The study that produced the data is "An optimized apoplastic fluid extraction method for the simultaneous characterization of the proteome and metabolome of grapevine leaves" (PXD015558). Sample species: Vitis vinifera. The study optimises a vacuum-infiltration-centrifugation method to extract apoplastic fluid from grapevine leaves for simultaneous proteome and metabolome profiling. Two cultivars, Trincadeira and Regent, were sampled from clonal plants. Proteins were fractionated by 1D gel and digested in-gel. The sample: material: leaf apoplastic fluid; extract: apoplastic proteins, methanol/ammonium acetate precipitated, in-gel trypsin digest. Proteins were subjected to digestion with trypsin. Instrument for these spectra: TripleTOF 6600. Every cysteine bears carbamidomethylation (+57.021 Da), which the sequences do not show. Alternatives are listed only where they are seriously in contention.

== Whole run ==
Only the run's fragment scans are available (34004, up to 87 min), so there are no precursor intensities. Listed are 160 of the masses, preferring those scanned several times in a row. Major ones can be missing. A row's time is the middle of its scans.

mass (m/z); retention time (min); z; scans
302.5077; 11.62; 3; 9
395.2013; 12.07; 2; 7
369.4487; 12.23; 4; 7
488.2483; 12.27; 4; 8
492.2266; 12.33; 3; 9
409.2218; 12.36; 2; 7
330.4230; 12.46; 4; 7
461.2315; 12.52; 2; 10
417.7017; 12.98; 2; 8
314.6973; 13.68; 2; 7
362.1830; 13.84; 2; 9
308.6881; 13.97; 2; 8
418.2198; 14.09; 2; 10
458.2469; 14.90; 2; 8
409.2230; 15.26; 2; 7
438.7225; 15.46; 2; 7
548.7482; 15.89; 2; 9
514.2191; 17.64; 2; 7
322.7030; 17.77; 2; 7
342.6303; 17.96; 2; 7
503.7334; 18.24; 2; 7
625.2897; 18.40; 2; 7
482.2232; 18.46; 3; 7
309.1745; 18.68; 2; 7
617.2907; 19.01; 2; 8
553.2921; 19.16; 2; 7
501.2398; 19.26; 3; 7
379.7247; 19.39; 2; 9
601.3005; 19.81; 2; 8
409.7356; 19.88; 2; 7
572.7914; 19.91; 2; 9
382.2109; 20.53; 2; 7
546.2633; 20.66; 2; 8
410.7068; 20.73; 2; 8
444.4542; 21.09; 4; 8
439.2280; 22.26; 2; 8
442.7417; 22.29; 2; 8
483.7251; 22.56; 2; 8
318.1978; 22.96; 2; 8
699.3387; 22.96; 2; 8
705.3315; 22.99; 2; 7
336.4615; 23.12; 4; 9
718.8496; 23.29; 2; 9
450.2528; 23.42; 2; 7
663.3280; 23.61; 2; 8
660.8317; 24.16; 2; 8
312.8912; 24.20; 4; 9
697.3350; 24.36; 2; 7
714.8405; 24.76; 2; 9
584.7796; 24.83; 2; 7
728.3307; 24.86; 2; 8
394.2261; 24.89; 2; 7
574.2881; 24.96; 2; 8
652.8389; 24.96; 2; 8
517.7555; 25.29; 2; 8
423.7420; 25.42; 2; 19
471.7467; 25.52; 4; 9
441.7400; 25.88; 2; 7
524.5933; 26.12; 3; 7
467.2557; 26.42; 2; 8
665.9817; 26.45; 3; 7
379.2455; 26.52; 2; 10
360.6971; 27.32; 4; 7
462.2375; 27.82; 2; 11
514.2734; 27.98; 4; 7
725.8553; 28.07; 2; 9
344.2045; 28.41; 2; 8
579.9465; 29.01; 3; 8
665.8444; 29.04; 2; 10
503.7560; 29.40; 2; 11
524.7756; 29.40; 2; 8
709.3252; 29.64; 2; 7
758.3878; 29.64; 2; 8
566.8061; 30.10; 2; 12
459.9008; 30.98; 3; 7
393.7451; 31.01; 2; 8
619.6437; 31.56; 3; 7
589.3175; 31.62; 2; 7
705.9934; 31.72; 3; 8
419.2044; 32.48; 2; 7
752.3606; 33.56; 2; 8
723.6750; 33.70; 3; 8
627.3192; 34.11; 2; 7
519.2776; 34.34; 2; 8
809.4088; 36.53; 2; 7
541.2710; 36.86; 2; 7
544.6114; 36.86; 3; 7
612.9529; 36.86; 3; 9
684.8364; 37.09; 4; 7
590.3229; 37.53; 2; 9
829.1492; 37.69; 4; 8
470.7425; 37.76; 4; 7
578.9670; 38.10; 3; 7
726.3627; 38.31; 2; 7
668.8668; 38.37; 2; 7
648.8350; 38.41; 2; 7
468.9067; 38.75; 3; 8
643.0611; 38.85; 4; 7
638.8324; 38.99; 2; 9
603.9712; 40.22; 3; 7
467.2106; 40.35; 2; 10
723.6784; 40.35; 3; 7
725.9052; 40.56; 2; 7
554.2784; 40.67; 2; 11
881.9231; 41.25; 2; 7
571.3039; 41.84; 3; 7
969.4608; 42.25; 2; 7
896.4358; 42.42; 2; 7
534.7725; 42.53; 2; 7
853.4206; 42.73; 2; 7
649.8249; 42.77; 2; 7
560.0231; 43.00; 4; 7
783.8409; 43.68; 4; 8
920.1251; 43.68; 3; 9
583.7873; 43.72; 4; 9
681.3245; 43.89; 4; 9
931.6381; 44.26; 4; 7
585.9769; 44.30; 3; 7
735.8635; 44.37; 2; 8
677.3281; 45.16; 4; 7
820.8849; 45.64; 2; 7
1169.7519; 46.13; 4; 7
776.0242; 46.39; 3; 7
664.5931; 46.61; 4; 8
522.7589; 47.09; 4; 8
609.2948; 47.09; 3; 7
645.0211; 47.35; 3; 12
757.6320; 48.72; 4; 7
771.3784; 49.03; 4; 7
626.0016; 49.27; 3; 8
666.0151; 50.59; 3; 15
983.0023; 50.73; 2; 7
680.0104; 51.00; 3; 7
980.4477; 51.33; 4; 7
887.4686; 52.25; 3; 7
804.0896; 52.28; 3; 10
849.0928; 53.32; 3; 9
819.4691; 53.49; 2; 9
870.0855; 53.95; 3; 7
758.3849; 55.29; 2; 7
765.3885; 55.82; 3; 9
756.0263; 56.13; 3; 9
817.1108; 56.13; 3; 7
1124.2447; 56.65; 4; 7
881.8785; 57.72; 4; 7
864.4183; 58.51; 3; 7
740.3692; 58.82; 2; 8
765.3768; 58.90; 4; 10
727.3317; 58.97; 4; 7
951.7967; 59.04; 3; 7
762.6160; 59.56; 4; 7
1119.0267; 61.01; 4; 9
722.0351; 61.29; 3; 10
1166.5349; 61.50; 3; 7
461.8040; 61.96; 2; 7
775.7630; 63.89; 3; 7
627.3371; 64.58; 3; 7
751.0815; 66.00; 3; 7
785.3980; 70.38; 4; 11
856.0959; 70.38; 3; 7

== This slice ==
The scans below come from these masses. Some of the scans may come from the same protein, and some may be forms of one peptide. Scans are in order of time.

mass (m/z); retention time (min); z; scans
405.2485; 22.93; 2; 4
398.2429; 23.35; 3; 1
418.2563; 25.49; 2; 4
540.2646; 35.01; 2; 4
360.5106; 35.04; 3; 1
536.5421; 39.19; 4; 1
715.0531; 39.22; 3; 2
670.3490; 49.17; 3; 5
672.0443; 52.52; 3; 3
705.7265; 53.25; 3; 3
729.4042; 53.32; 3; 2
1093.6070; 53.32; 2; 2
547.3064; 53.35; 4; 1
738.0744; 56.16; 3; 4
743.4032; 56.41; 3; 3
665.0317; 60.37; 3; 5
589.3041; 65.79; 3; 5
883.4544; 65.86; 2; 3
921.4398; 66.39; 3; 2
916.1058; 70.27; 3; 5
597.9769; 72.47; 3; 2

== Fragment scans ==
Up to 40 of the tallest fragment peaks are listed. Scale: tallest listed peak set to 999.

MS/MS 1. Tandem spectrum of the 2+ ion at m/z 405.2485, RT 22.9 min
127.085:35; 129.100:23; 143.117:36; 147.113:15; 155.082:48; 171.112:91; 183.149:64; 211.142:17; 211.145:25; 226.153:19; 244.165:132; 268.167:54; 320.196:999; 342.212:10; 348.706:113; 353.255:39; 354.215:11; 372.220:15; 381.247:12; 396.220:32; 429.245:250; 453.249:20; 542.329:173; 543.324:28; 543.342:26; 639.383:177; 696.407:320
Best hit: LGPLGQPK
P(correct): 99%
Source protein: Aspartyl protease AED3 (AED3_3, A0A438F7U8)
Peaks accounted for:
147.113: y1+
244.165: y2+
372.220: y3+
429.245: y4+
542.329: y5+
639.383: y6+
320.196: y6++
696.407: y7+
348.706: y7++
171.112: b2+
268.167: b3+
381.247: b4+
129.100: y1-H2O+
226.153: y2-H2O+
354.215: y3-H2O+
143.117: a2+
353.255: a4+
127.085: internal-GP-CO
155.082: internal-GP
183.149: internal-PL-CO
211.145: internal-PL
396.220: internal-PLGQ
543.324: y5+ isotope
543.342: y5+ isotope

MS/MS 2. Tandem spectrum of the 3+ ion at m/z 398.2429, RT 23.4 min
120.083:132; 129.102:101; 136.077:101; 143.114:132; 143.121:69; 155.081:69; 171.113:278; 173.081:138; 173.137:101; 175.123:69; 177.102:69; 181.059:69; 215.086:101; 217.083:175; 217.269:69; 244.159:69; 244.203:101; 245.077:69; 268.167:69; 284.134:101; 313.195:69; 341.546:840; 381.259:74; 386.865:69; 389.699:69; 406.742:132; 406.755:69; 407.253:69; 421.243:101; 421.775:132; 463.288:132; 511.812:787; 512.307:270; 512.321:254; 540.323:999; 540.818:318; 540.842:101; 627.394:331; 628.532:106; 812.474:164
Against scan 1, this peptide measures about 383.22 Da heavier. The peaks in common include that scan's b2+ and b3+. Moved by the same mass, divided by the ion's charge: scan 1's y2+ to 627.394 (y5+ here), y4+ to 812.474 (y7+ here), y6++ to 511.812 (y9++ here), y7++ to 540.323 (y10++ here).
Best hit: LGPLGQPKNIR
P(correct): 99%
Source protein: Aspartyl protease AED3 (AED3_3, A0A438F7U8)
Peaks accounted for:
175.123: y1+
627.394: y5+
812.474: y7+
406.742: y7++
463.288: y8++
511.812: y9++
341.546: y9+++
540.323: y10++
171.113: b2+
268.167: b3+
381.259: b4+
143.121: a2+
155.081: internal-GP
512.307: y9++ isotope
512.321: y9++ isotope
540.818: y10++ isotope

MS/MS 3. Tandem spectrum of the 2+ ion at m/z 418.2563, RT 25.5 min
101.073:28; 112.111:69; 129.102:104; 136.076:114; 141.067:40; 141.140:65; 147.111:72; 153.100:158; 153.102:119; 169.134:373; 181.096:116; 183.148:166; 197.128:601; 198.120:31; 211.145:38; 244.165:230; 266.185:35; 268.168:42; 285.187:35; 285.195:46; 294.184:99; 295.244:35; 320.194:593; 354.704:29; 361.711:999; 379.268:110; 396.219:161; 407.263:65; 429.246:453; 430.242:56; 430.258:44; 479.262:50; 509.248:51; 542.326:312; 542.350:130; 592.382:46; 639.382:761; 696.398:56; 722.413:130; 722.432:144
Compared with scan 1, the neutral mass is about 26.02 Da heavier. Recurring here: that scan's y1+, y2+, y4+, y5+, y6+, y6++ and y7+. Shifted by that mass: that scan's b2+ to 197.128, b3+ to 294.184, b4+ to 407.263.
Best hit: [Delta:H(2)C(2)]-LGPLGQPK
P(correct): 55%
Close rivals: other (confidence 45%)
Source protein: Aspartyl protease AED3 (AED3_3, A0A438F7U8), if the peptide is right
Peaks accounted for:
147.111: y1+
244.165: y2+
429.246: y4+
542.326: y5+
639.382: y6+
320.194: y6++
696.398: y7+
197.128: b2+
294.184: b3+
407.263: b4+
129.102: y1-H2O+
112.111: a1+
169.134: a2+
266.185: a3+
379.268: a4+
183.148: internal-PL-CO
211.145: internal-PL
268.168: internal-GPL
396.219: internal-PLGQ
101.073: Imm-Q
430.242: y4+ isotope

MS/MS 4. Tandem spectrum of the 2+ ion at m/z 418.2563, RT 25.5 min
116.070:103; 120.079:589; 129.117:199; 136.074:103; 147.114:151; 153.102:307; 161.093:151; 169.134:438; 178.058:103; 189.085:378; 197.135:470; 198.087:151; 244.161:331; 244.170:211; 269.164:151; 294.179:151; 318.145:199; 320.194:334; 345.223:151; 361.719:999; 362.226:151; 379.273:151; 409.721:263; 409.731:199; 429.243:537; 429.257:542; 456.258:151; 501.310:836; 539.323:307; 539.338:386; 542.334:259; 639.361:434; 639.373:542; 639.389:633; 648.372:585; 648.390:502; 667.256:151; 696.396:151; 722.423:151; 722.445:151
Relative to scan 1, the neutral mass is about 26.02 Da heavier. Recurring here: that scan's y1+, y2+, y4+, y5+, y6+, y6++ and y7+. Moved by the same mass: that scan's b3+ to 294.179.
Best hit: [Delta:H(2)C(2)]-LGPLGQPK
P(correct): 50%
Close rivals: other (confidence 50%)
Source protein: Aspartyl protease AED3 (AED3_3, A0A438F7U8), if the peptide is right
Peaks accounted for:
147.114: y1+
244.170: y2+
429.243: y4+
542.334: y5+
639.389: y6+
320.194: y6++
696.396: y7+
197.135: b2+
294.179: b3+
169.134: a2+
409.731: prec-NH3++

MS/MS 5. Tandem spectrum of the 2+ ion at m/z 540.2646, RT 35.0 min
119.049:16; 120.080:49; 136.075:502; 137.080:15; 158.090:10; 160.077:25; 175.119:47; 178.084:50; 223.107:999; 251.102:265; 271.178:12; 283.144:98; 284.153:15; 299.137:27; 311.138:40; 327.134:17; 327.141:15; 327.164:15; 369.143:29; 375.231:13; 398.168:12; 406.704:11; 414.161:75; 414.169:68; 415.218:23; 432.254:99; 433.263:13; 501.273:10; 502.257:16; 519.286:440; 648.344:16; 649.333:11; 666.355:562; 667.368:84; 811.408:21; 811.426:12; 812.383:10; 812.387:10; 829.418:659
Best hit: SYYFSGSLR
P(correct): 99%
Source protein: Aspartyl protease AED3 (AED3_3, A0A438F7U8)
Peaks accounted for:
175.119: y1+
375.231: y3+
432.254: y4+
519.286: y5+
666.355: y6+
829.418: y7+
415.218: y7++
251.102: b2+
414.169: b3+
158.090: y1-NH3+
271.178: y2-NH3+
501.273: y5-H2O+
502.257: y5-NH3+
648.344: y6-H2O+
649.333: y6-NH3+
811.408: y7-H2O+
812.387: y7-NH3+
406.704: y7-NH3++
223.107: a2+
283.144: internal-YF-CO
299.137: internal-YY-CO
311.138: internal-YF
327.134: internal-YY
398.168: internal-YFS
120.080: Imm-F
136.075: Imm-Y
137.080: Imm-Y isotope
433.263: y4+ isotope
667.368: y6+ isotope

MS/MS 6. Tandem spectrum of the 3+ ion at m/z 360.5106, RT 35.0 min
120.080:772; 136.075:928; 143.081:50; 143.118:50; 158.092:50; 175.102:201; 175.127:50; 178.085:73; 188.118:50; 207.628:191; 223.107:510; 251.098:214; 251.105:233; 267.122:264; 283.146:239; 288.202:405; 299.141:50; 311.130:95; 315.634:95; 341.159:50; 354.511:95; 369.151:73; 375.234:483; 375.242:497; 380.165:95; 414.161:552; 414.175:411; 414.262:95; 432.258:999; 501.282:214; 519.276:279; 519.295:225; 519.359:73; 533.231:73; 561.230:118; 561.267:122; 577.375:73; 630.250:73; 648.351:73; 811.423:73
The same neutral mass as scan 5, in a different charge state and at about the same time. The peaks in common include that scan's b2+, b3+, y3+, y4+ and y5+.
Best hit: SYYFSGSLR
P(correct): 99%
Source protein: Aspartyl protease AED3 (AED3_3, A0A438F7U8)
Peaks accounted for:
288.202: y2+
375.234: y3+
188.118: y3++
432.258: y4+
519.295: y5+
251.105: b2+
414.161: b3+
561.230: b4+
158.092: y1-NH3+
414.262: y4-H2O+
207.628: y4-H2O++
501.282: y5-H2O+
648.351: y6-H2O+
811.423: y7-H2O+
630.250: b5-H2O+
223.107: a2+
533.231: a4+
354.511: prec-H2O+++
120.080: Imm-F
136.075: Imm-Y

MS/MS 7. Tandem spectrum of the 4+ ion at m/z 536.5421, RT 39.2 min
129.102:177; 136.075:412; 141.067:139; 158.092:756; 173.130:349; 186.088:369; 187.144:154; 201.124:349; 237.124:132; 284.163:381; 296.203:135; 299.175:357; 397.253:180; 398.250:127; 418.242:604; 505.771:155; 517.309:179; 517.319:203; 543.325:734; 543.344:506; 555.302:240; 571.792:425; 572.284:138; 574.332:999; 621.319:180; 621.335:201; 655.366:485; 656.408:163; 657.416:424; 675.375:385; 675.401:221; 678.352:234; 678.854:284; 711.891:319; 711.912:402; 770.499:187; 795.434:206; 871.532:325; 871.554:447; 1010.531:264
Best hit: NPHRPTLYYVNLTGVSVGR
P(correct): 90%
Source protein: Aspartyl protease AED3 (AED3_3, A0A438F7U8)
Peaks accounted for:
418.242: y4+
517.309: y5+
574.332: y6+
675.375: y7+
571.792: b9++
621.319: b10++
678.352: b11++
158.092: y1-NH3+
711.891: y13-H2O++
136.075: Imm-Y
572.284: b9++ isotope
678.854: b11++ isotope

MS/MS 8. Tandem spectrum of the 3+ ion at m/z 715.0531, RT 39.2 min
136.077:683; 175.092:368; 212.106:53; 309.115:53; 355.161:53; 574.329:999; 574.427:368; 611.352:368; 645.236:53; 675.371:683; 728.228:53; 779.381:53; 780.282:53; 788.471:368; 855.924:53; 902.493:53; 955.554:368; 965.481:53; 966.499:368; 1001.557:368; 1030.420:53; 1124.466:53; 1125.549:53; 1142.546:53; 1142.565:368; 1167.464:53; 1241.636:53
Best hit: NPHRPTLYYVNLTGVSVGR
P(correct): 90%
Source protein: Aspartyl protease AED3 (AED3_3, A0A438F7U8)
Peaks accounted for:
574.329: y6+
675.371: y7+
788.471: y8+
902.493: y9+
1001.557: y10+
966.499: y17++
212.106: b2+
1142.565: b9+
1241.636: b10+
1125.549: b9-NH3+
136.077: Imm-Y

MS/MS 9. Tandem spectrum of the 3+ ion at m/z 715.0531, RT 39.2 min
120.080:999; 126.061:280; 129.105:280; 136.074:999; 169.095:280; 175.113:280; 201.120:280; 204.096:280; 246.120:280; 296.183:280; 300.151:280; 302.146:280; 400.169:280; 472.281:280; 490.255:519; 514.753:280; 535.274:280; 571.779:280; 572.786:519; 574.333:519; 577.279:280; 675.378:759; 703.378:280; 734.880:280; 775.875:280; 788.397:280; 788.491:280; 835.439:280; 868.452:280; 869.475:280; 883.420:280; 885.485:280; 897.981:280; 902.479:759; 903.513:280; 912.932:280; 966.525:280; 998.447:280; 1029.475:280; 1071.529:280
Same precursor as scan 8 and at about the same time. Recurring here: scan 8's y6+, y7+ and y9+.
Best hit: NPHRPTLYYVNLTGVSVGR
P(correct): 99%
Source protein: Aspartyl protease AED3 (AED3_3, A0A438F7U8)
Peaks accounted for:
175.113: y1+
574.333: y6+
675.378: y7+
788.491: y8+
902.479: y9+
897.981: y16++
966.525: y17++
703.378: b6+
490.255: b8++
571.779: b9++
734.880: b12++
885.485: y9-NH3+
136.074: Imm-Y

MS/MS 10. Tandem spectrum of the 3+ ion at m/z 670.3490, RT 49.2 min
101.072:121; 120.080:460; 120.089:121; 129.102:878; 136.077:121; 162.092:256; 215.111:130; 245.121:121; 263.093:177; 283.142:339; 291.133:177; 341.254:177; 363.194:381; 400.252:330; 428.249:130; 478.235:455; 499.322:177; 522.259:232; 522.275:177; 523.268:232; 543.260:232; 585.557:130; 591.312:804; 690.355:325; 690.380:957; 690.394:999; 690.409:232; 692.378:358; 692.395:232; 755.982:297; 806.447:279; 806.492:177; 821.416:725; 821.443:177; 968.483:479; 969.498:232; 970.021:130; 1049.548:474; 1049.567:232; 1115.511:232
Best hit: VKLGTPGQLM[Oxidation]FMVLDTSR
P(correct): 90%
Source protein: Aspartyl protease AED3 (AED3_3, A0A438F7U8)
Peaks accounted for:
363.194: y3+
478.235: y4+
591.312: y5+
690.380: y6+
821.416: y7+
968.483: y8+
1115.511: y9+
341.254: b3+
499.322: b5+
245.121: y2-NH3+
283.142: internal-PGQ
400.252: internal-KLGT
543.260: internal-PGQLM[Oxidation]
101.072: Imm-Q
120.080: Imm-F
969.498: y8+ isotope

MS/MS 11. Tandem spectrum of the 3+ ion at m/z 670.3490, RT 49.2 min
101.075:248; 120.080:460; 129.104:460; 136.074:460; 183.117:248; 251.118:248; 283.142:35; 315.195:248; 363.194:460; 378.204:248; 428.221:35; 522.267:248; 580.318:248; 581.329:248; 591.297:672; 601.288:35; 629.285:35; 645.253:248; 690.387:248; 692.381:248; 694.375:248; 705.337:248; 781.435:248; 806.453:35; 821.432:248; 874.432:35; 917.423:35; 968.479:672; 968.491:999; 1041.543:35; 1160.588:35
The same precursor as scan 10 and at about the same time. The peaks in common include scan 10's y3+, y6+, y7+ and y8+.
Best hit: VKLGTPGQLM[Oxidation]FMVLDTSR
P(correct): 90%
Source protein: Aspartyl protease AED3 (AED3_3, A0A438F7U8)
Peaks accounted for:
363.194: y3+
591.297: y5+
690.387: y6+
821.432: y7+
968.491: y8+
781.435: b8+
1041.543: b10+
874.432: b16++
120.080: Imm-F

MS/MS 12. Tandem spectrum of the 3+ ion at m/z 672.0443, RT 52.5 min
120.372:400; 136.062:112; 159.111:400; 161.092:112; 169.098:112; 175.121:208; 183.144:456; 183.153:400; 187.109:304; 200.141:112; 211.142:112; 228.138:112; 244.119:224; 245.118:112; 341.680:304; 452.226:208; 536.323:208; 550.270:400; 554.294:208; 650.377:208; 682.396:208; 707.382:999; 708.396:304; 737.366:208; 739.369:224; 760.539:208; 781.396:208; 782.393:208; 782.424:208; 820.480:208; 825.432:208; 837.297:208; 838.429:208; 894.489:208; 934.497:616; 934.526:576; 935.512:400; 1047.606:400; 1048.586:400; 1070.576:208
Best hit: SVPIASGQQVLNIGNYVVR
P(correct): 90%
Source protein: Aspartyl protease AED3 (AED3_3, A0A438F7U8)
Peaks accounted for:
175.121: y1+
536.323: y4+
650.377: y5+
707.382: y6+
820.480: y7+
934.497: y8+
1047.606: y9+
187.109: b2+
169.098: b2-H2O+
159.111: a2+
554.294: internal-PIASGQ
708.396: y6+ isotope
935.512: y8+ isotope

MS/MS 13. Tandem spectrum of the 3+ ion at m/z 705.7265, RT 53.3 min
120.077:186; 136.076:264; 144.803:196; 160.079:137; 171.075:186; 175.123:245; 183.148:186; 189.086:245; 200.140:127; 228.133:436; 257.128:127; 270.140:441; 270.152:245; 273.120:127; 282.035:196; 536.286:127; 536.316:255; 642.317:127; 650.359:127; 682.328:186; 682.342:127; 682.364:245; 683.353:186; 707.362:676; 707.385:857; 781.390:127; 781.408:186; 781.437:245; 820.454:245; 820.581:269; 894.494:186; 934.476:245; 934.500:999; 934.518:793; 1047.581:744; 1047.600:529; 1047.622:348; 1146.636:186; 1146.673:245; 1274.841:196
Against scan 12, this peptide measures about 101.05 Da heavier. Shared peaks include that scan's y1+, y4+, y6+, y8+ and y9+.
Best hit: TSVPIASGQQVLNIGNYVVR
P(correct): 90%
Source protein: Aspartyl protease AED3 (AED3_3, A0A438F7U8)
Peaks accounted for:
175.123: y1+
536.316: y4+
650.359: y5+
707.385: y6+
820.454: y7+
934.518: y8+
1047.600: y9+
1146.673: y10+
189.086: b2+
171.075: b2-H2O+
270.140: b3-H2O+
273.120: internal-SGQ
136.076: Imm-Y

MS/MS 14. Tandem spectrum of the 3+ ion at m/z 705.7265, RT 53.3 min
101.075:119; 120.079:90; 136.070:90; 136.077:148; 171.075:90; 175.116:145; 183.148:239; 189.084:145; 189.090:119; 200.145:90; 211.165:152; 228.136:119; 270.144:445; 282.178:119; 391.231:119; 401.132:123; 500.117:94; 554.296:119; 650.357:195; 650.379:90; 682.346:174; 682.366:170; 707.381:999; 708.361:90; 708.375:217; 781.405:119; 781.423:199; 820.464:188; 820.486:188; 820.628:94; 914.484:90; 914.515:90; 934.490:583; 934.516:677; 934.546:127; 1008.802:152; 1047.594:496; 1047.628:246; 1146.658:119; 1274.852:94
Same precursor as scan 13 and at about the same time. Shared peaks include that scan's b2+, y5+, y6+, y7+, y8+, y9+ and y10+.
Best hit: TSVPIASGQQVLNIGNYVVR
P(correct): 90%
Source protein: Aspartyl protease AED3 (AED3_3, A0A438F7U8)
Peaks accounted for:
175.116: y1+
650.357: y5+
707.381: y6+
820.464: y7+
934.516: y8+
1047.594: y9+
1146.658: y10+
914.515: y17++
189.084: b2+
171.075: b2-H2O+
270.144: b3-H2O+
228.136: internal-QV
282.178: internal-PIA
554.296: internal-PIASGQ
136.077: Imm-Y
708.375: y6+ isotope

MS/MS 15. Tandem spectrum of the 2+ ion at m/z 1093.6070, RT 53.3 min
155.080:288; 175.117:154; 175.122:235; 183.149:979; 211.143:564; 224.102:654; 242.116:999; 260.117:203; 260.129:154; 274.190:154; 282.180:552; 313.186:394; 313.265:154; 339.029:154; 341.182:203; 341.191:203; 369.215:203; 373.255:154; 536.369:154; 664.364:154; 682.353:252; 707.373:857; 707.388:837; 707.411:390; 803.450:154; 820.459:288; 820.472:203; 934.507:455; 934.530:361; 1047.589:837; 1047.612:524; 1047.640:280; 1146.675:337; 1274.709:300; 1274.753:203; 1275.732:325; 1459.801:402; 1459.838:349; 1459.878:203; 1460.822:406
Compared with scan 13, this peptide measures about 71.04 Da heavier. The peaks in common include that scan's y1+, y6+, y7+, y8+, y9+ and y10+. Shifted by that mass: scan 13's b2+ to 260.129 (b3+ here).
Best hit: ATSVPIASGQQVLNIGNYVVR
P(correct): 99%
Source protein: Aspartyl protease AED3 (AED3_3, A0A438F7U8)
Peaks accounted for:
175.117: y1+
274.190: y2+
373.255: y3+
707.388: y6+
820.472: y7+
934.507: y8+
1047.589: y9+
1146.675: y10+
1274.709: y11+
1459.801: y13+
260.129: b3+
803.450: y7-NH3+
155.080: b2-H2O+
242.116: b3-H2O+
341.182: b4-H2O+
282.180: internal-PIA
369.215: internal-PIAS
1275.732: y11+ isotope
1460.822: y13+ isotope

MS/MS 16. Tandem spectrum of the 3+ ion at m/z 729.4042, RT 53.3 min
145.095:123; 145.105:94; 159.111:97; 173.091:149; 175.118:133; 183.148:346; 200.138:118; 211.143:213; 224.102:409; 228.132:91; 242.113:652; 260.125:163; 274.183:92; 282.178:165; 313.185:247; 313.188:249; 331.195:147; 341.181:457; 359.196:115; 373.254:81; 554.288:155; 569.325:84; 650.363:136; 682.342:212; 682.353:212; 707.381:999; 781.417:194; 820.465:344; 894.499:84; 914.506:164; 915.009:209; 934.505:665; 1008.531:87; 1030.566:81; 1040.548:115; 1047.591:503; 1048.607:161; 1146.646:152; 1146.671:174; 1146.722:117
Same neutral mass as scan 15, at another charge and at about the same time. Shared peaks include scan 15's y1+, y2+, y3+, y6+, y7+, y8+, y9+ and y10+.
Best hit: ATSVPIASGQQVLNIGNYVVR
P(correct): 99%
Source protein: Aspartyl protease AED3 (AED3_3, A0A438F7U8)
Peaks accounted for:
175.118: y1+
274.183: y2+
373.254: y3+
650.363: y5+
707.381: y6+
820.465: y7+
934.505: y8+
1047.591: y9+
1146.671: y10+
914.506: y17++
173.091: b2+
260.125: b3+
359.196: b4+
569.325: b6+
1040.548: b11+
1030.566: y9-NH3+
242.113: b3-H2O+
341.181: b4-H2O+
145.095: a2+
331.195: a4+
183.148: internal-PI-CO
200.138: internal-QV-CO
211.143: internal-PI
228.132: internal-QV
282.178: internal-PIA
554.288: internal-PIASGQ
915.009: y17++ isotope
1048.607: y9+ isotope

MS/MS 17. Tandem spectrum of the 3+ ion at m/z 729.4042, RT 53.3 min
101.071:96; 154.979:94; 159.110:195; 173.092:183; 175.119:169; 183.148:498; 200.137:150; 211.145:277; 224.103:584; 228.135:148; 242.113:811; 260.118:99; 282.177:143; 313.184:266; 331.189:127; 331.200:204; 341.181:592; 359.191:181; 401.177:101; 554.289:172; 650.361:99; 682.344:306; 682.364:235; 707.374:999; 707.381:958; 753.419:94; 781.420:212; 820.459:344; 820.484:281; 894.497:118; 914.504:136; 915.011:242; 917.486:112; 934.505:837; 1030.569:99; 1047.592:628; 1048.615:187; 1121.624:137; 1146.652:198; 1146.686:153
The same precursor as scan 16 and at about the same time. Shared peaks include scan 16's y1+, y5+, y6+, y7+, y8+, y9+, y10+ and y17++.
Best hit: ATSVPIASGQQVLNIGNYVVR
P(correct): 99%
Source protein: Aspartyl protease AED3 (AED3_3, A0A438F7U8)
Peaks accounted for:
175.119: y1+
650.361: y5+
707.381: y6+
820.459: y7+
934.505: y8+
1047.592: y9+
1146.652: y10+
914.504: y17++
173.092: b2+
359.191: b4+
917.486: y8-NH3+
1030.569: y9-NH3+
242.113: b3-H2O+
341.181: b4-H2O+
331.200: a4+
183.148: internal-PI-CO
200.137: internal-QV-CO
211.145: internal-PI
228.135: internal-QV
282.177: internal-PIA
401.177: internal-SGQQ
554.289: internal-PIASGQ
101.071: Imm-Q
915.011: y17++ isotope

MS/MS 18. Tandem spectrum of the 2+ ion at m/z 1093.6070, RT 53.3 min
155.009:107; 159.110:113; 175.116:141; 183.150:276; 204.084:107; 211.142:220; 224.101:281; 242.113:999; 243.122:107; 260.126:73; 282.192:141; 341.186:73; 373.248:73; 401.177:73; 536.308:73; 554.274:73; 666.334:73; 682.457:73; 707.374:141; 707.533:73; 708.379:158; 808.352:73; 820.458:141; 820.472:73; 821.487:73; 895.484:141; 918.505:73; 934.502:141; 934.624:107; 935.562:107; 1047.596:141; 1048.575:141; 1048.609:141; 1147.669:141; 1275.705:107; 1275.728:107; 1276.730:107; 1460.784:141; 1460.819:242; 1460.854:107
The same precursor as scan 15 and at about the same time. The peaks in common include that scan's b3+, y1+, y3+, y6+, y7+, y8+ and y9+.
Best hit: ATSVPIASGQQVLNIGNYVVR
P(correct): 90%
Source protein: Aspartyl protease AED3 (AED3_3, A0A438F7U8)
Peaks accounted for:
175.116: y1+
373.248: y3+
536.308: y4+
707.374: y6+
820.472: y7+
934.502: y8+
1047.596: y9+
260.126: b3+
242.113: b3-H2O+
341.186: b4-H2O+
895.484: b10-NH3+
401.177: internal-SGQQ
821.487: y7+ isotope
1048.609: y9+ isotope

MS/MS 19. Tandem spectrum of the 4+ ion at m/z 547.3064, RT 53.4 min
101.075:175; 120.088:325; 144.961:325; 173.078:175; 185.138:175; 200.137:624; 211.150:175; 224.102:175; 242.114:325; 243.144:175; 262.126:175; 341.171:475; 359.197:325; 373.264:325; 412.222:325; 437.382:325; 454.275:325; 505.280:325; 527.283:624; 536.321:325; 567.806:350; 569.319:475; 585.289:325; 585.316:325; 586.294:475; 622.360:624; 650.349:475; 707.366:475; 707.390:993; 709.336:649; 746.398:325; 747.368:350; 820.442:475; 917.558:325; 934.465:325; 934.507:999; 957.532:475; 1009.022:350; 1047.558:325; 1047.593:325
Same neutral mass as scan 15, in a different charge state and at about the same time. The peaks in common include scan 15's y3+, y6+, y8+ and y9+.
Best hit: ATSVPIASGQQVLNIGNYVVR
P(correct): 90%
Source protein: Aspartyl protease AED3 (AED3_3, A0A438F7U8)
Peaks accounted for:
373.264: y3+
536.321: y4+
650.349: y5+
707.390: y6+
820.442: y7+
934.507: y8+
1047.593: y9+
359.197: b4+
569.319: b6+
242.114: b3-H2O+
341.171: b4-H2O+
622.360: b7-H2O+

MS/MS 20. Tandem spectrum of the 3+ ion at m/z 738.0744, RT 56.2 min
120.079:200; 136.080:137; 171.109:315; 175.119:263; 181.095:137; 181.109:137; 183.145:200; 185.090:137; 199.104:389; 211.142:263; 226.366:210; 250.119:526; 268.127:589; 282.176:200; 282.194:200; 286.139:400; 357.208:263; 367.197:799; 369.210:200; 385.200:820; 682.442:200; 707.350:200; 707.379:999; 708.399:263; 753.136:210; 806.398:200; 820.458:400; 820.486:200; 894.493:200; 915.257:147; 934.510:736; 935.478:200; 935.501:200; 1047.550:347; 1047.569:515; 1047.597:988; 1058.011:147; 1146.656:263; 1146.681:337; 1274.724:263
Compared with scan 15, the neutral mass is about 26.00 Da heavier. The peaks in common include that scan's y1+, y6+, y7+, y8+, y9+, y10+ and y11+. Shifted by that mass: scan 15's b3+ to 286.139.
Best hit: [Delta:H(2)C(2)]-ATSVPIASGQQVLNIGNYVVR
P(correct): 90%
Source protein: Aspartyl protease AED3 (AED3_3, A0A438F7U8)
Peaks accounted for:
175.119: y1+
707.379: y6+
820.458: y7+
934.510: y8+
1047.597: y9+
1146.656: y10+
1274.724: y11+
199.104: b2+
286.139: b3+
385.200: b4+
181.095: b2-H2O+
268.127: b3-H2O+
367.197: b4-H2O+
171.109: a2+
357.208: a4+
183.145: internal-PI-CO
211.142: internal-PI
282.176: internal-PIA
369.210: internal-PIAS
935.501: y8+ isotope

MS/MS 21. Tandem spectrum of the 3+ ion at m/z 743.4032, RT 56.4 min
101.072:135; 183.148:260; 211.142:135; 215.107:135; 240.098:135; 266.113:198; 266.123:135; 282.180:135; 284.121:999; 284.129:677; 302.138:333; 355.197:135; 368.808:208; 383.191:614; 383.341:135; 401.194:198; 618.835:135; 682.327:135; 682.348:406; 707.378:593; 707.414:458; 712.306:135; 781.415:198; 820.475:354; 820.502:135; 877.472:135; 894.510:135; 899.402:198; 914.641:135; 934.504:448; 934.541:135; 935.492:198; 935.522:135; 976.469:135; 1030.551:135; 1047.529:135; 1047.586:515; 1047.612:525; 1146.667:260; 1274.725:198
Best hit: [Acetyl]-ATSVPIASGQQVLNIGNYVVR
P(correct): 40%
Close rivals: other (confidence 60%)
Source protein: Aspartyl protease AED3 (AED3_3, A0A438F7U8), if the peptide is right
Peaks accounted for:
707.378: y6+
820.475: y7+
934.504: y8+
1047.586: y9+
1146.667: y10+
1274.725: y11+
215.107: b2+
302.138: b3+
401.194: b4+
1030.551: y9-NH3+
284.121: b3-H2O+
383.191: b4-H2O+
183.148: internal-PI-CO
211.142: internal-PI
282.180: internal-PIA
101.072: Imm-Q
935.492: y8+ isotope
935.522: y8+ isotope

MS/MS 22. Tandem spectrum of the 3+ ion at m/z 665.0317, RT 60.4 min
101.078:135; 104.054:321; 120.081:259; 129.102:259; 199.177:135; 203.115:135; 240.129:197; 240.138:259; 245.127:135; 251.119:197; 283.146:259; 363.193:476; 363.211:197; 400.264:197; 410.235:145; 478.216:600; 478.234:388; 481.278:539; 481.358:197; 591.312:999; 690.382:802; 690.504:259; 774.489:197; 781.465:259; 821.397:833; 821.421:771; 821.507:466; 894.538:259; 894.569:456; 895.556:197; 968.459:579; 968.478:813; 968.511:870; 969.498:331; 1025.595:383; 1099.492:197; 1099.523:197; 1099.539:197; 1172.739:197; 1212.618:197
Against scan 10, the neutral mass is about 15.95 Da lighter. The peaks in common include that scan's y3+, y4+, y5+, y6+, y7+ and y8+.
Best hit: VKLGTPGQLMFMVLDTSR
P(correct): 90%
Source protein: Aspartyl protease AED3 (AED3_3, A0A438F7U8)
Peaks accounted for:
363.193: y3+
478.234: y4+
591.312: y5+
690.382: y6+
821.421: y7+
968.478: y8+
1099.523: y9+
1212.618: y10+
781.465: b8+
894.538: b9+
1025.595: b10+
245.127: y2-NH3+
283.146: internal-PGQ
104.054: Imm-M
120.081: Imm-F
895.556: b9+ isotope
969.498: y8+ isotope

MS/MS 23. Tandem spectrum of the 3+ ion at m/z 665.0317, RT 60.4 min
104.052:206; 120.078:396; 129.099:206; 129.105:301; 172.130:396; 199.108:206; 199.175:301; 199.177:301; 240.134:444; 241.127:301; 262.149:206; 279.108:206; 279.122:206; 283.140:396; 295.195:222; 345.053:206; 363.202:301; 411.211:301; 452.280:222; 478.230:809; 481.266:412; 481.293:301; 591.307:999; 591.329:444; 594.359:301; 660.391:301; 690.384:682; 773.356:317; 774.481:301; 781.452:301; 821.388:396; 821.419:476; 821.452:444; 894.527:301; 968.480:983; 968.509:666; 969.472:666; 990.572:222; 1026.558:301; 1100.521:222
Same precursor as scan 22 and at about the same time. The peaks in common include scan 22's b8+, b9+, y3+, y4+, y5+, y6+, y7+ and y8+.
Best hit: VKLGTPGQLMFMVLDTSR
P(correct): 90%
Source protein: Aspartyl protease AED3 (AED3_3, A0A438F7U8)
Peaks accounted for:
262.149: y2+
363.202: y3+
478.230: y4+
591.307: y5+
690.384: y6+
821.419: y7+
411.211: y7++
968.480: y8+
781.452: b8+
894.527: b9+
283.140: internal-PGQ
104.052: Imm-M
120.078: Imm-F
969.472: y8+ isotope

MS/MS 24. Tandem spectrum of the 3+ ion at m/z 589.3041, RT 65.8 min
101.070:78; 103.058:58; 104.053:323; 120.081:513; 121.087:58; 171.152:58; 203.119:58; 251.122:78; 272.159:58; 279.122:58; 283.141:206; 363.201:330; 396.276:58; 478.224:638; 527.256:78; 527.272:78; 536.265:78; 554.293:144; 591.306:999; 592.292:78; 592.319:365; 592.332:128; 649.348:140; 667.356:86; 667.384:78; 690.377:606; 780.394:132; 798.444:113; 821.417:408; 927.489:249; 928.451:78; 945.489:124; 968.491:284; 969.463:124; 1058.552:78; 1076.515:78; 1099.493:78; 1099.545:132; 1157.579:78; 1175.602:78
Relative to scan 22, this peptide measures about 227.18 Da lighter. The peaks in common include that scan's y3+, y4+, y5+, y6+, y7+, y8+ and y9+. Shifted by that mass: scan 22's b8+ to 554.293 (b6+ here).
Best hit: LGTPGQLMFMVLDTSR
P(correct): 99%
Source protein: Aspartyl protease AED3 (AED3_3, A0A438F7U8)
Peaks accounted for:
363.201: y3+
478.224: y4+
591.306: y5+
690.377: y6+
821.417: y7+
968.491: y8+
1099.545: y9+
272.159: b3+
554.293: b6+
667.384: b7+
945.489: b9+
1076.515: b10+
1175.602: b11+
649.348: b7-H2O+
780.394: b8-H2O+
927.489: b9-H2O+
928.451: b9-NH3+
1157.579: b11-H2O+
283.141: internal-PGQ
527.272: internal-PGQLM
101.070: Imm-Q
104.053: Imm-M
120.081: Imm-F
592.319: y5+ isotope

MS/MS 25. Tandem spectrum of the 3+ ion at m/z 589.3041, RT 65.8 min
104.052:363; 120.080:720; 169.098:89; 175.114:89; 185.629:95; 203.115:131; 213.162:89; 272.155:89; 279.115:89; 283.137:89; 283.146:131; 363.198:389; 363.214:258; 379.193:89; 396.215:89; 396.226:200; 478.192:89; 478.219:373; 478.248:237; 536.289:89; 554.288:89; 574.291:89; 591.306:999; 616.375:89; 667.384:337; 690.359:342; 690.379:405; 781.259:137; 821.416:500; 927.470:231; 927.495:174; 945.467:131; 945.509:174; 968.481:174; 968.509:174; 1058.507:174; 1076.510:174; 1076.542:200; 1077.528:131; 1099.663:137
Same precursor as scan 24 and at about the same time. Recurring here: scan 24's b7+, b9+, y3+, y4+, y5+, y6+, y7+ and y8+.
Best hit: LGTPGQLMFMVLDTSR
P(correct): 99%
Source protein: Aspartyl protease AED3 (AED3_3, A0A438F7U8)
Peaks accounted for:
175.114: y1+
363.198: y3+
478.219: y4+
591.306: y5+
690.379: y6+
821.416: y7+
968.481: y8+
272.155: b3+
554.288: b6+
667.384: b7+
945.467: b9+
1076.542: b10+
574.291: y5-NH3+
690.359: y12-H2O++
536.289: b6-H2O+
927.470: b9-H2O+
1058.507: b10-H2O+
213.162: internal-VL
279.115: internal-MF
283.137: internal-PGQ
396.226: internal-PGQL
104.052: Imm-M
120.080: Imm-F
1077.528: b10+ isotope

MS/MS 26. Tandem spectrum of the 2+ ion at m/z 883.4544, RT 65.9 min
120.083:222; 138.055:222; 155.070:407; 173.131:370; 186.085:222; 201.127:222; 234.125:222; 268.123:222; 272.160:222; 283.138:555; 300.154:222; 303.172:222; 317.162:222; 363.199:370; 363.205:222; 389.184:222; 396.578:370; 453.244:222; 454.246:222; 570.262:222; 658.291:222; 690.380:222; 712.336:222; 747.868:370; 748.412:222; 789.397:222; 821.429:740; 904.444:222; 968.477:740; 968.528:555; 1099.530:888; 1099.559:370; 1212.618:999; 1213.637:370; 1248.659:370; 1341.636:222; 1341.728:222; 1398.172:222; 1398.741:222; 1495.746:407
The same neutral mass as scan 24, at another charge and at about the same time. Shared peaks include that scan's b3+, y3+, y6+, y7+, y8+ and y9+.
Best hit: LGTPGQLMFMVLDTSR
P(correct): 90%
Source protein: Aspartyl protease AED3 (AED3_3, A0A438F7U8)
Peaks accounted for:
363.199: y3+
690.380: y6+
821.429: y7+
968.477: y8+
1099.530: y9+
1212.618: y10+
747.868: y13++
272.160: b3+
789.397: y14-H2O++
283.138: internal-PGQ
120.083: Imm-F
1213.637: y10+ isotope

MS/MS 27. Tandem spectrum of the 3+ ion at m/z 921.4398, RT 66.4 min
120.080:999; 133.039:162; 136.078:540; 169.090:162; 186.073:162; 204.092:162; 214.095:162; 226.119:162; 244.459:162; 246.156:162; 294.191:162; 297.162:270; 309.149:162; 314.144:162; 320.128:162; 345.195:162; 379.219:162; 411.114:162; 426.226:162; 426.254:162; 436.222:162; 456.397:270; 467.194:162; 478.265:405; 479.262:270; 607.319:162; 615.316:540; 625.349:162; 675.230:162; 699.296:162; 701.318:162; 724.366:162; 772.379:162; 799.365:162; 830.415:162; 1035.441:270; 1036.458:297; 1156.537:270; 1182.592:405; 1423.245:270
Best hit: GPM[Oxidation]SLLSQSGSLYSGVFSYCFPSFK
P(correct): 90%
Source protein: Aspartyl protease AED3 (AED3_3, A0A438F7U8)
Peaks accounted for:
294.191: y2+
478.265: y4+
625.349: y5+
1035.441: y8+
615.316: b6+
830.415: b8+
607.319: y5-H2O+
1156.537: b12-H2O+
120.080: Imm-F
136.078: Imm-Y
479.262: y4+ isotope
1036.458: y8+ isotope

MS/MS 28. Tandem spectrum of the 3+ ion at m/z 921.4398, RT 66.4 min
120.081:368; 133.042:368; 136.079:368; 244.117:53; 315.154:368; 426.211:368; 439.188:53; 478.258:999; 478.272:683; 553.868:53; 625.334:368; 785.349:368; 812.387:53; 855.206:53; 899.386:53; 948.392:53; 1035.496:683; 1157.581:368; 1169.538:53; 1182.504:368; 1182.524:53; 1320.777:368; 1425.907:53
Best hit: GPM[Oxidation]SLLSQSGSLYSGVFSYCFPSFK
P(correct): 90%
Source protein: Aspartyl protease AED3 (AED3_3, A0A438F7U8)
Peaks accounted for:
478.272: y4+
625.334: y5+
785.349: y6+
948.392: y7+
1035.496: y8+
1182.524: y9+
812.387: b8-H2O+
1157.581: b12-NH3+
120.081: Imm-F
133.042: Imm-C(cam)
136.079: Imm-Y

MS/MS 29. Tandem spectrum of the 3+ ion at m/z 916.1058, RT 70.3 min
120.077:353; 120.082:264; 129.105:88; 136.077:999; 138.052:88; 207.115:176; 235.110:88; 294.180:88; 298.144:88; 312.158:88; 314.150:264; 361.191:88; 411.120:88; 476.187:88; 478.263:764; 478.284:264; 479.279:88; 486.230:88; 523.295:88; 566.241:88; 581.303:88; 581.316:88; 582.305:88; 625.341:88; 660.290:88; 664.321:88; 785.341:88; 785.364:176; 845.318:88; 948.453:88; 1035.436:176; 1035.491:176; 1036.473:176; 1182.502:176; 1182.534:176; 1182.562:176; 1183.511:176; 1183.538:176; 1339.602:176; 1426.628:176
Compared with scan 27, the neutral mass is about 16.00 Da lighter. Shared peaks include scan 27's y4+, y5+ and y8+.
Best hit: GPMSLLSQSGSLYSGVFSYCFPSFK
P(correct): 90%
Source protein: Aspartyl protease AED3 (AED3_3, A0A438F7U8)
Peaks accounted for:
294.180: y2+
478.263: y4+
625.341: y5+
785.364: y6+
948.453: y7+
1035.436: y8+
1182.534: y9+
486.230: b5+
129.105: y1-H2O+
581.316: b6-H2O+
207.115: internal-FS-CO
235.110: internal-FS
120.082: Imm-F
136.077: Imm-Y
1183.538: y9+ isotope

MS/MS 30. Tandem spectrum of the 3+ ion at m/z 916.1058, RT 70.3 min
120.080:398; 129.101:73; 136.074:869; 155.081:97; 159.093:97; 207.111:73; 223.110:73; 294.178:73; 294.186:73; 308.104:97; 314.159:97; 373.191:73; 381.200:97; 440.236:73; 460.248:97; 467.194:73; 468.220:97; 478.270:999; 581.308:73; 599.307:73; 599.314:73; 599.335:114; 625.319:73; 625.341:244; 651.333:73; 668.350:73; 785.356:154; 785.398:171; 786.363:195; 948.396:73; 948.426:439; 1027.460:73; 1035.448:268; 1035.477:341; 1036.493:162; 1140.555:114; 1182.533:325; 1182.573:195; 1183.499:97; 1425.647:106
The same precursor as scan 29 and at about the same time. The peaks in common include that scan's y2+, y4+, y5+, y6+, y8+ and y9+.
Best hit: GPMSLLSQSGSLYSGVFSYCFPSFK
P(correct): 90%
Source protein: Aspartyl protease AED3 (AED3_3, A0A438F7U8)
Peaks accounted for:
294.178: y2+
381.200: y3+
478.270: y4+
625.341: y5+
785.356: y6+
948.426: y7+
1035.448: y8+
1182.533: y9+
1425.647: y12+
155.081: b2+
599.314: b6+
129.101: y1-H2O+
460.248: y4-H2O+
786.363: y13-NH3++
468.220: b5-H2O+
581.308: b6-H2O+
668.350: b7-H2O+
1027.460: b11-H2O+
1140.555: b12-H2O+
308.104: internal-CF
120.080: Imm-F
136.074: Imm-Y

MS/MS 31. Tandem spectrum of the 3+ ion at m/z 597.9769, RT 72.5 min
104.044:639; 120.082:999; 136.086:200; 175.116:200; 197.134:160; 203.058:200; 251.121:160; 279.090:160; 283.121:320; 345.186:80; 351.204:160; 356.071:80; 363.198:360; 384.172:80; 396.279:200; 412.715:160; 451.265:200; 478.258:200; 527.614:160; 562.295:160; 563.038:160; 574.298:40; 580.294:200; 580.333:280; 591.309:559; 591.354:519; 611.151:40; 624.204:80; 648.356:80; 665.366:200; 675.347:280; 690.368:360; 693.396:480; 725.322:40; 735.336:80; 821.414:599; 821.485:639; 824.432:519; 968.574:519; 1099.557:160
Compared with scan 26, this peptide measures about 26.01 Da heavier. Shared peaks include that scan's y3+, y6+ and y7+.
Best hit: [Delta:H(2)C(2)]-LGTPGQLMFMVLDTSR
P(correct): 75%
Close rivals: other (confidence 25%)
Source protein: Aspartyl protease AED3 (AED3_3, A0A438F7U8), if the peptide is right
Peaks accounted for:
175.116: y1+
363.198: y3+
591.309: y5+
690.368: y6+
821.414: y7+
1099.557: y9+
197.134: b2+
580.294: b6+
693.396: b7+
824.432: b8+
345.186: y3-H2O+
574.298: y5-NH3+
562.295: b6-H2O+
120.082: Imm-F

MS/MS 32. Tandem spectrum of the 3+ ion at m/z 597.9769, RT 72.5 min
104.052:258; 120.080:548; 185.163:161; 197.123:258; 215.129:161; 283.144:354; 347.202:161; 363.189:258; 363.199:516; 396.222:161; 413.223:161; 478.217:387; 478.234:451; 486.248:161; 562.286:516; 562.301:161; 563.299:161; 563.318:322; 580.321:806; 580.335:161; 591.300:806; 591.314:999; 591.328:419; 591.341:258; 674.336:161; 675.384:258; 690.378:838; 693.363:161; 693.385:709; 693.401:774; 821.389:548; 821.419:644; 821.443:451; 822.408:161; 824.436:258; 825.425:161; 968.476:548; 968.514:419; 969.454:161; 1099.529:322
Against scan 26, this peptide measures about 26.01 Da heavier. Shared peaks include that scan's y3+, y6+, y7+, y8+ and y9+.
Best hit: [Delta:H(2)C(2)]-LGTPGQLMFMVLDTSR
P(correct): 60%
Close rivals: other (confidence 40%)
Source protein: Aspartyl protease AED3 (AED3_3, A0A438F7U8), if the peptide is right
Peaks accounted for:
363.199: y3+
478.217: y4+
591.314: y5+
690.378: y6+
821.419: y7+
968.476: y8+
1099.529: y9+
197.123: b2+
580.321: b6+
693.401: b7+
824.436: b8+
562.301: b6-H2O+
563.299: b6-NH3+
675.384: b7-H2O+
283.144: internal-PGQ
396.222: internal-PGQL
674.336: internal-PGQLMF
104.052: Imm-M
120.080: Imm-F
825.425: b8+ isotope

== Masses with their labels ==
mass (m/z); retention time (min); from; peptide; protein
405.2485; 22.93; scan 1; LGPLGQPK; Aspartyl protease AED3 (A0A438F7U8)
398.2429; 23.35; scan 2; LGPLGQPKNIR; Aspartyl protease AED3 (A0A438F7U8)
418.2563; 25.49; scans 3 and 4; [Delta:H(2)C(2)]-LGPLGQPK (uncertain); Aspartyl protease AED3 (A0A438F7U8), if the peptide is right
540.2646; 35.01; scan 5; SYYFSGSLR; Aspartyl protease AED3 (A0A438F7U8)
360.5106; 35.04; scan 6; SYYFSGSLR; Aspartyl protease AED3 (A0A438F7U8)
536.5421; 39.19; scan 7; NPHRPTLYYVNLTGVSVGR; Aspartyl protease AED3 (A0A438F7U8)
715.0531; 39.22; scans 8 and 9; NPHRPTLYYVNLTGVSVGR; Aspartyl protease AED3 (A0A438F7U8)
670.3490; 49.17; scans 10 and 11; VKLGTPGQLM[Oxidation]FMVLDTSR; Aspartyl protease AED3 (A0A438F7U8)
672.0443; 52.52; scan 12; SVPIASGQQVLNIGNYVVR; Aspartyl protease AED3 (A0A438F7U8)
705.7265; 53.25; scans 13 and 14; TSVPIASGQQVLNIGNYVVR; Aspartyl protease AED3 (A0A438F7U8)
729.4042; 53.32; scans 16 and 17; ATSVPIASGQQVLNIGNYVVR; Aspartyl protease AED3 (A0A438F7U8)
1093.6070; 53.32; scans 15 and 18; ATSVPIASGQQVLNIGNYVVR; Aspartyl protease AED3 (A0A438F7U8)
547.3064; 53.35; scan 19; ATSVPIASGQQVLNIGNYVVR; Aspartyl protease AED3 (A0A438F7U8)
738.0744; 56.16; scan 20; [Delta:H(2)C(2)]-ATSVPIASGQQVLNIGNYVVR; Aspartyl protease AED3 (A0A438F7U8)
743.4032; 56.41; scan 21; [Acetyl]-ATSVPIASGQQVLNIGNYVVR (only a guess); Aspartyl protease AED3 (A0A438F7U8), if the peptide is right
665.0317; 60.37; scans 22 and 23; VKLGTPGQLMFMVLDTSR; Aspartyl protease AED3 (A0A438F7U8)
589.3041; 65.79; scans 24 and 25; LGTPGQLMFMVLDTSR; Aspartyl protease AED3 (A0A438F7U8)
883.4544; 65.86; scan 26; LGTPGQLMFMVLDTSR; Aspartyl protease AED3 (A0A438F7U8)
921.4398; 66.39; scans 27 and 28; GPM[Oxidation]SLLSQSGSLYSGVFSYCFPSFK; Aspartyl protease AED3 (A0A438F7U8)
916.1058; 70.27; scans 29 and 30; GPMSLLSQSGSLYSGVFSYCFPSFK; Aspartyl protease AED3 (A0A438F7U8)
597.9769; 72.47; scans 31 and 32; [Delta:H(2)C(2)]-LGTPGQLMFMVLDTSR (uncertain); Aspartyl protease AED3 (A0A438F7U8), if the peptide is right

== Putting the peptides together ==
- Scans 1, 2, 5, 6, 7, 8, 9, 10, 11, 12, 13, 14, 15, 16, 17, 18, 19, 20, 22, 23, 24, 25, 26, 27, 28, 29 and 30: 10 peptides of Aspartyl protease AED3 (AED3_3, A0A438F7U8). These scans cover residues 110-148, 255-299 and 306-324 of its 467 residues. Scans 3, 4, 21, 31 and 32 may belong here too.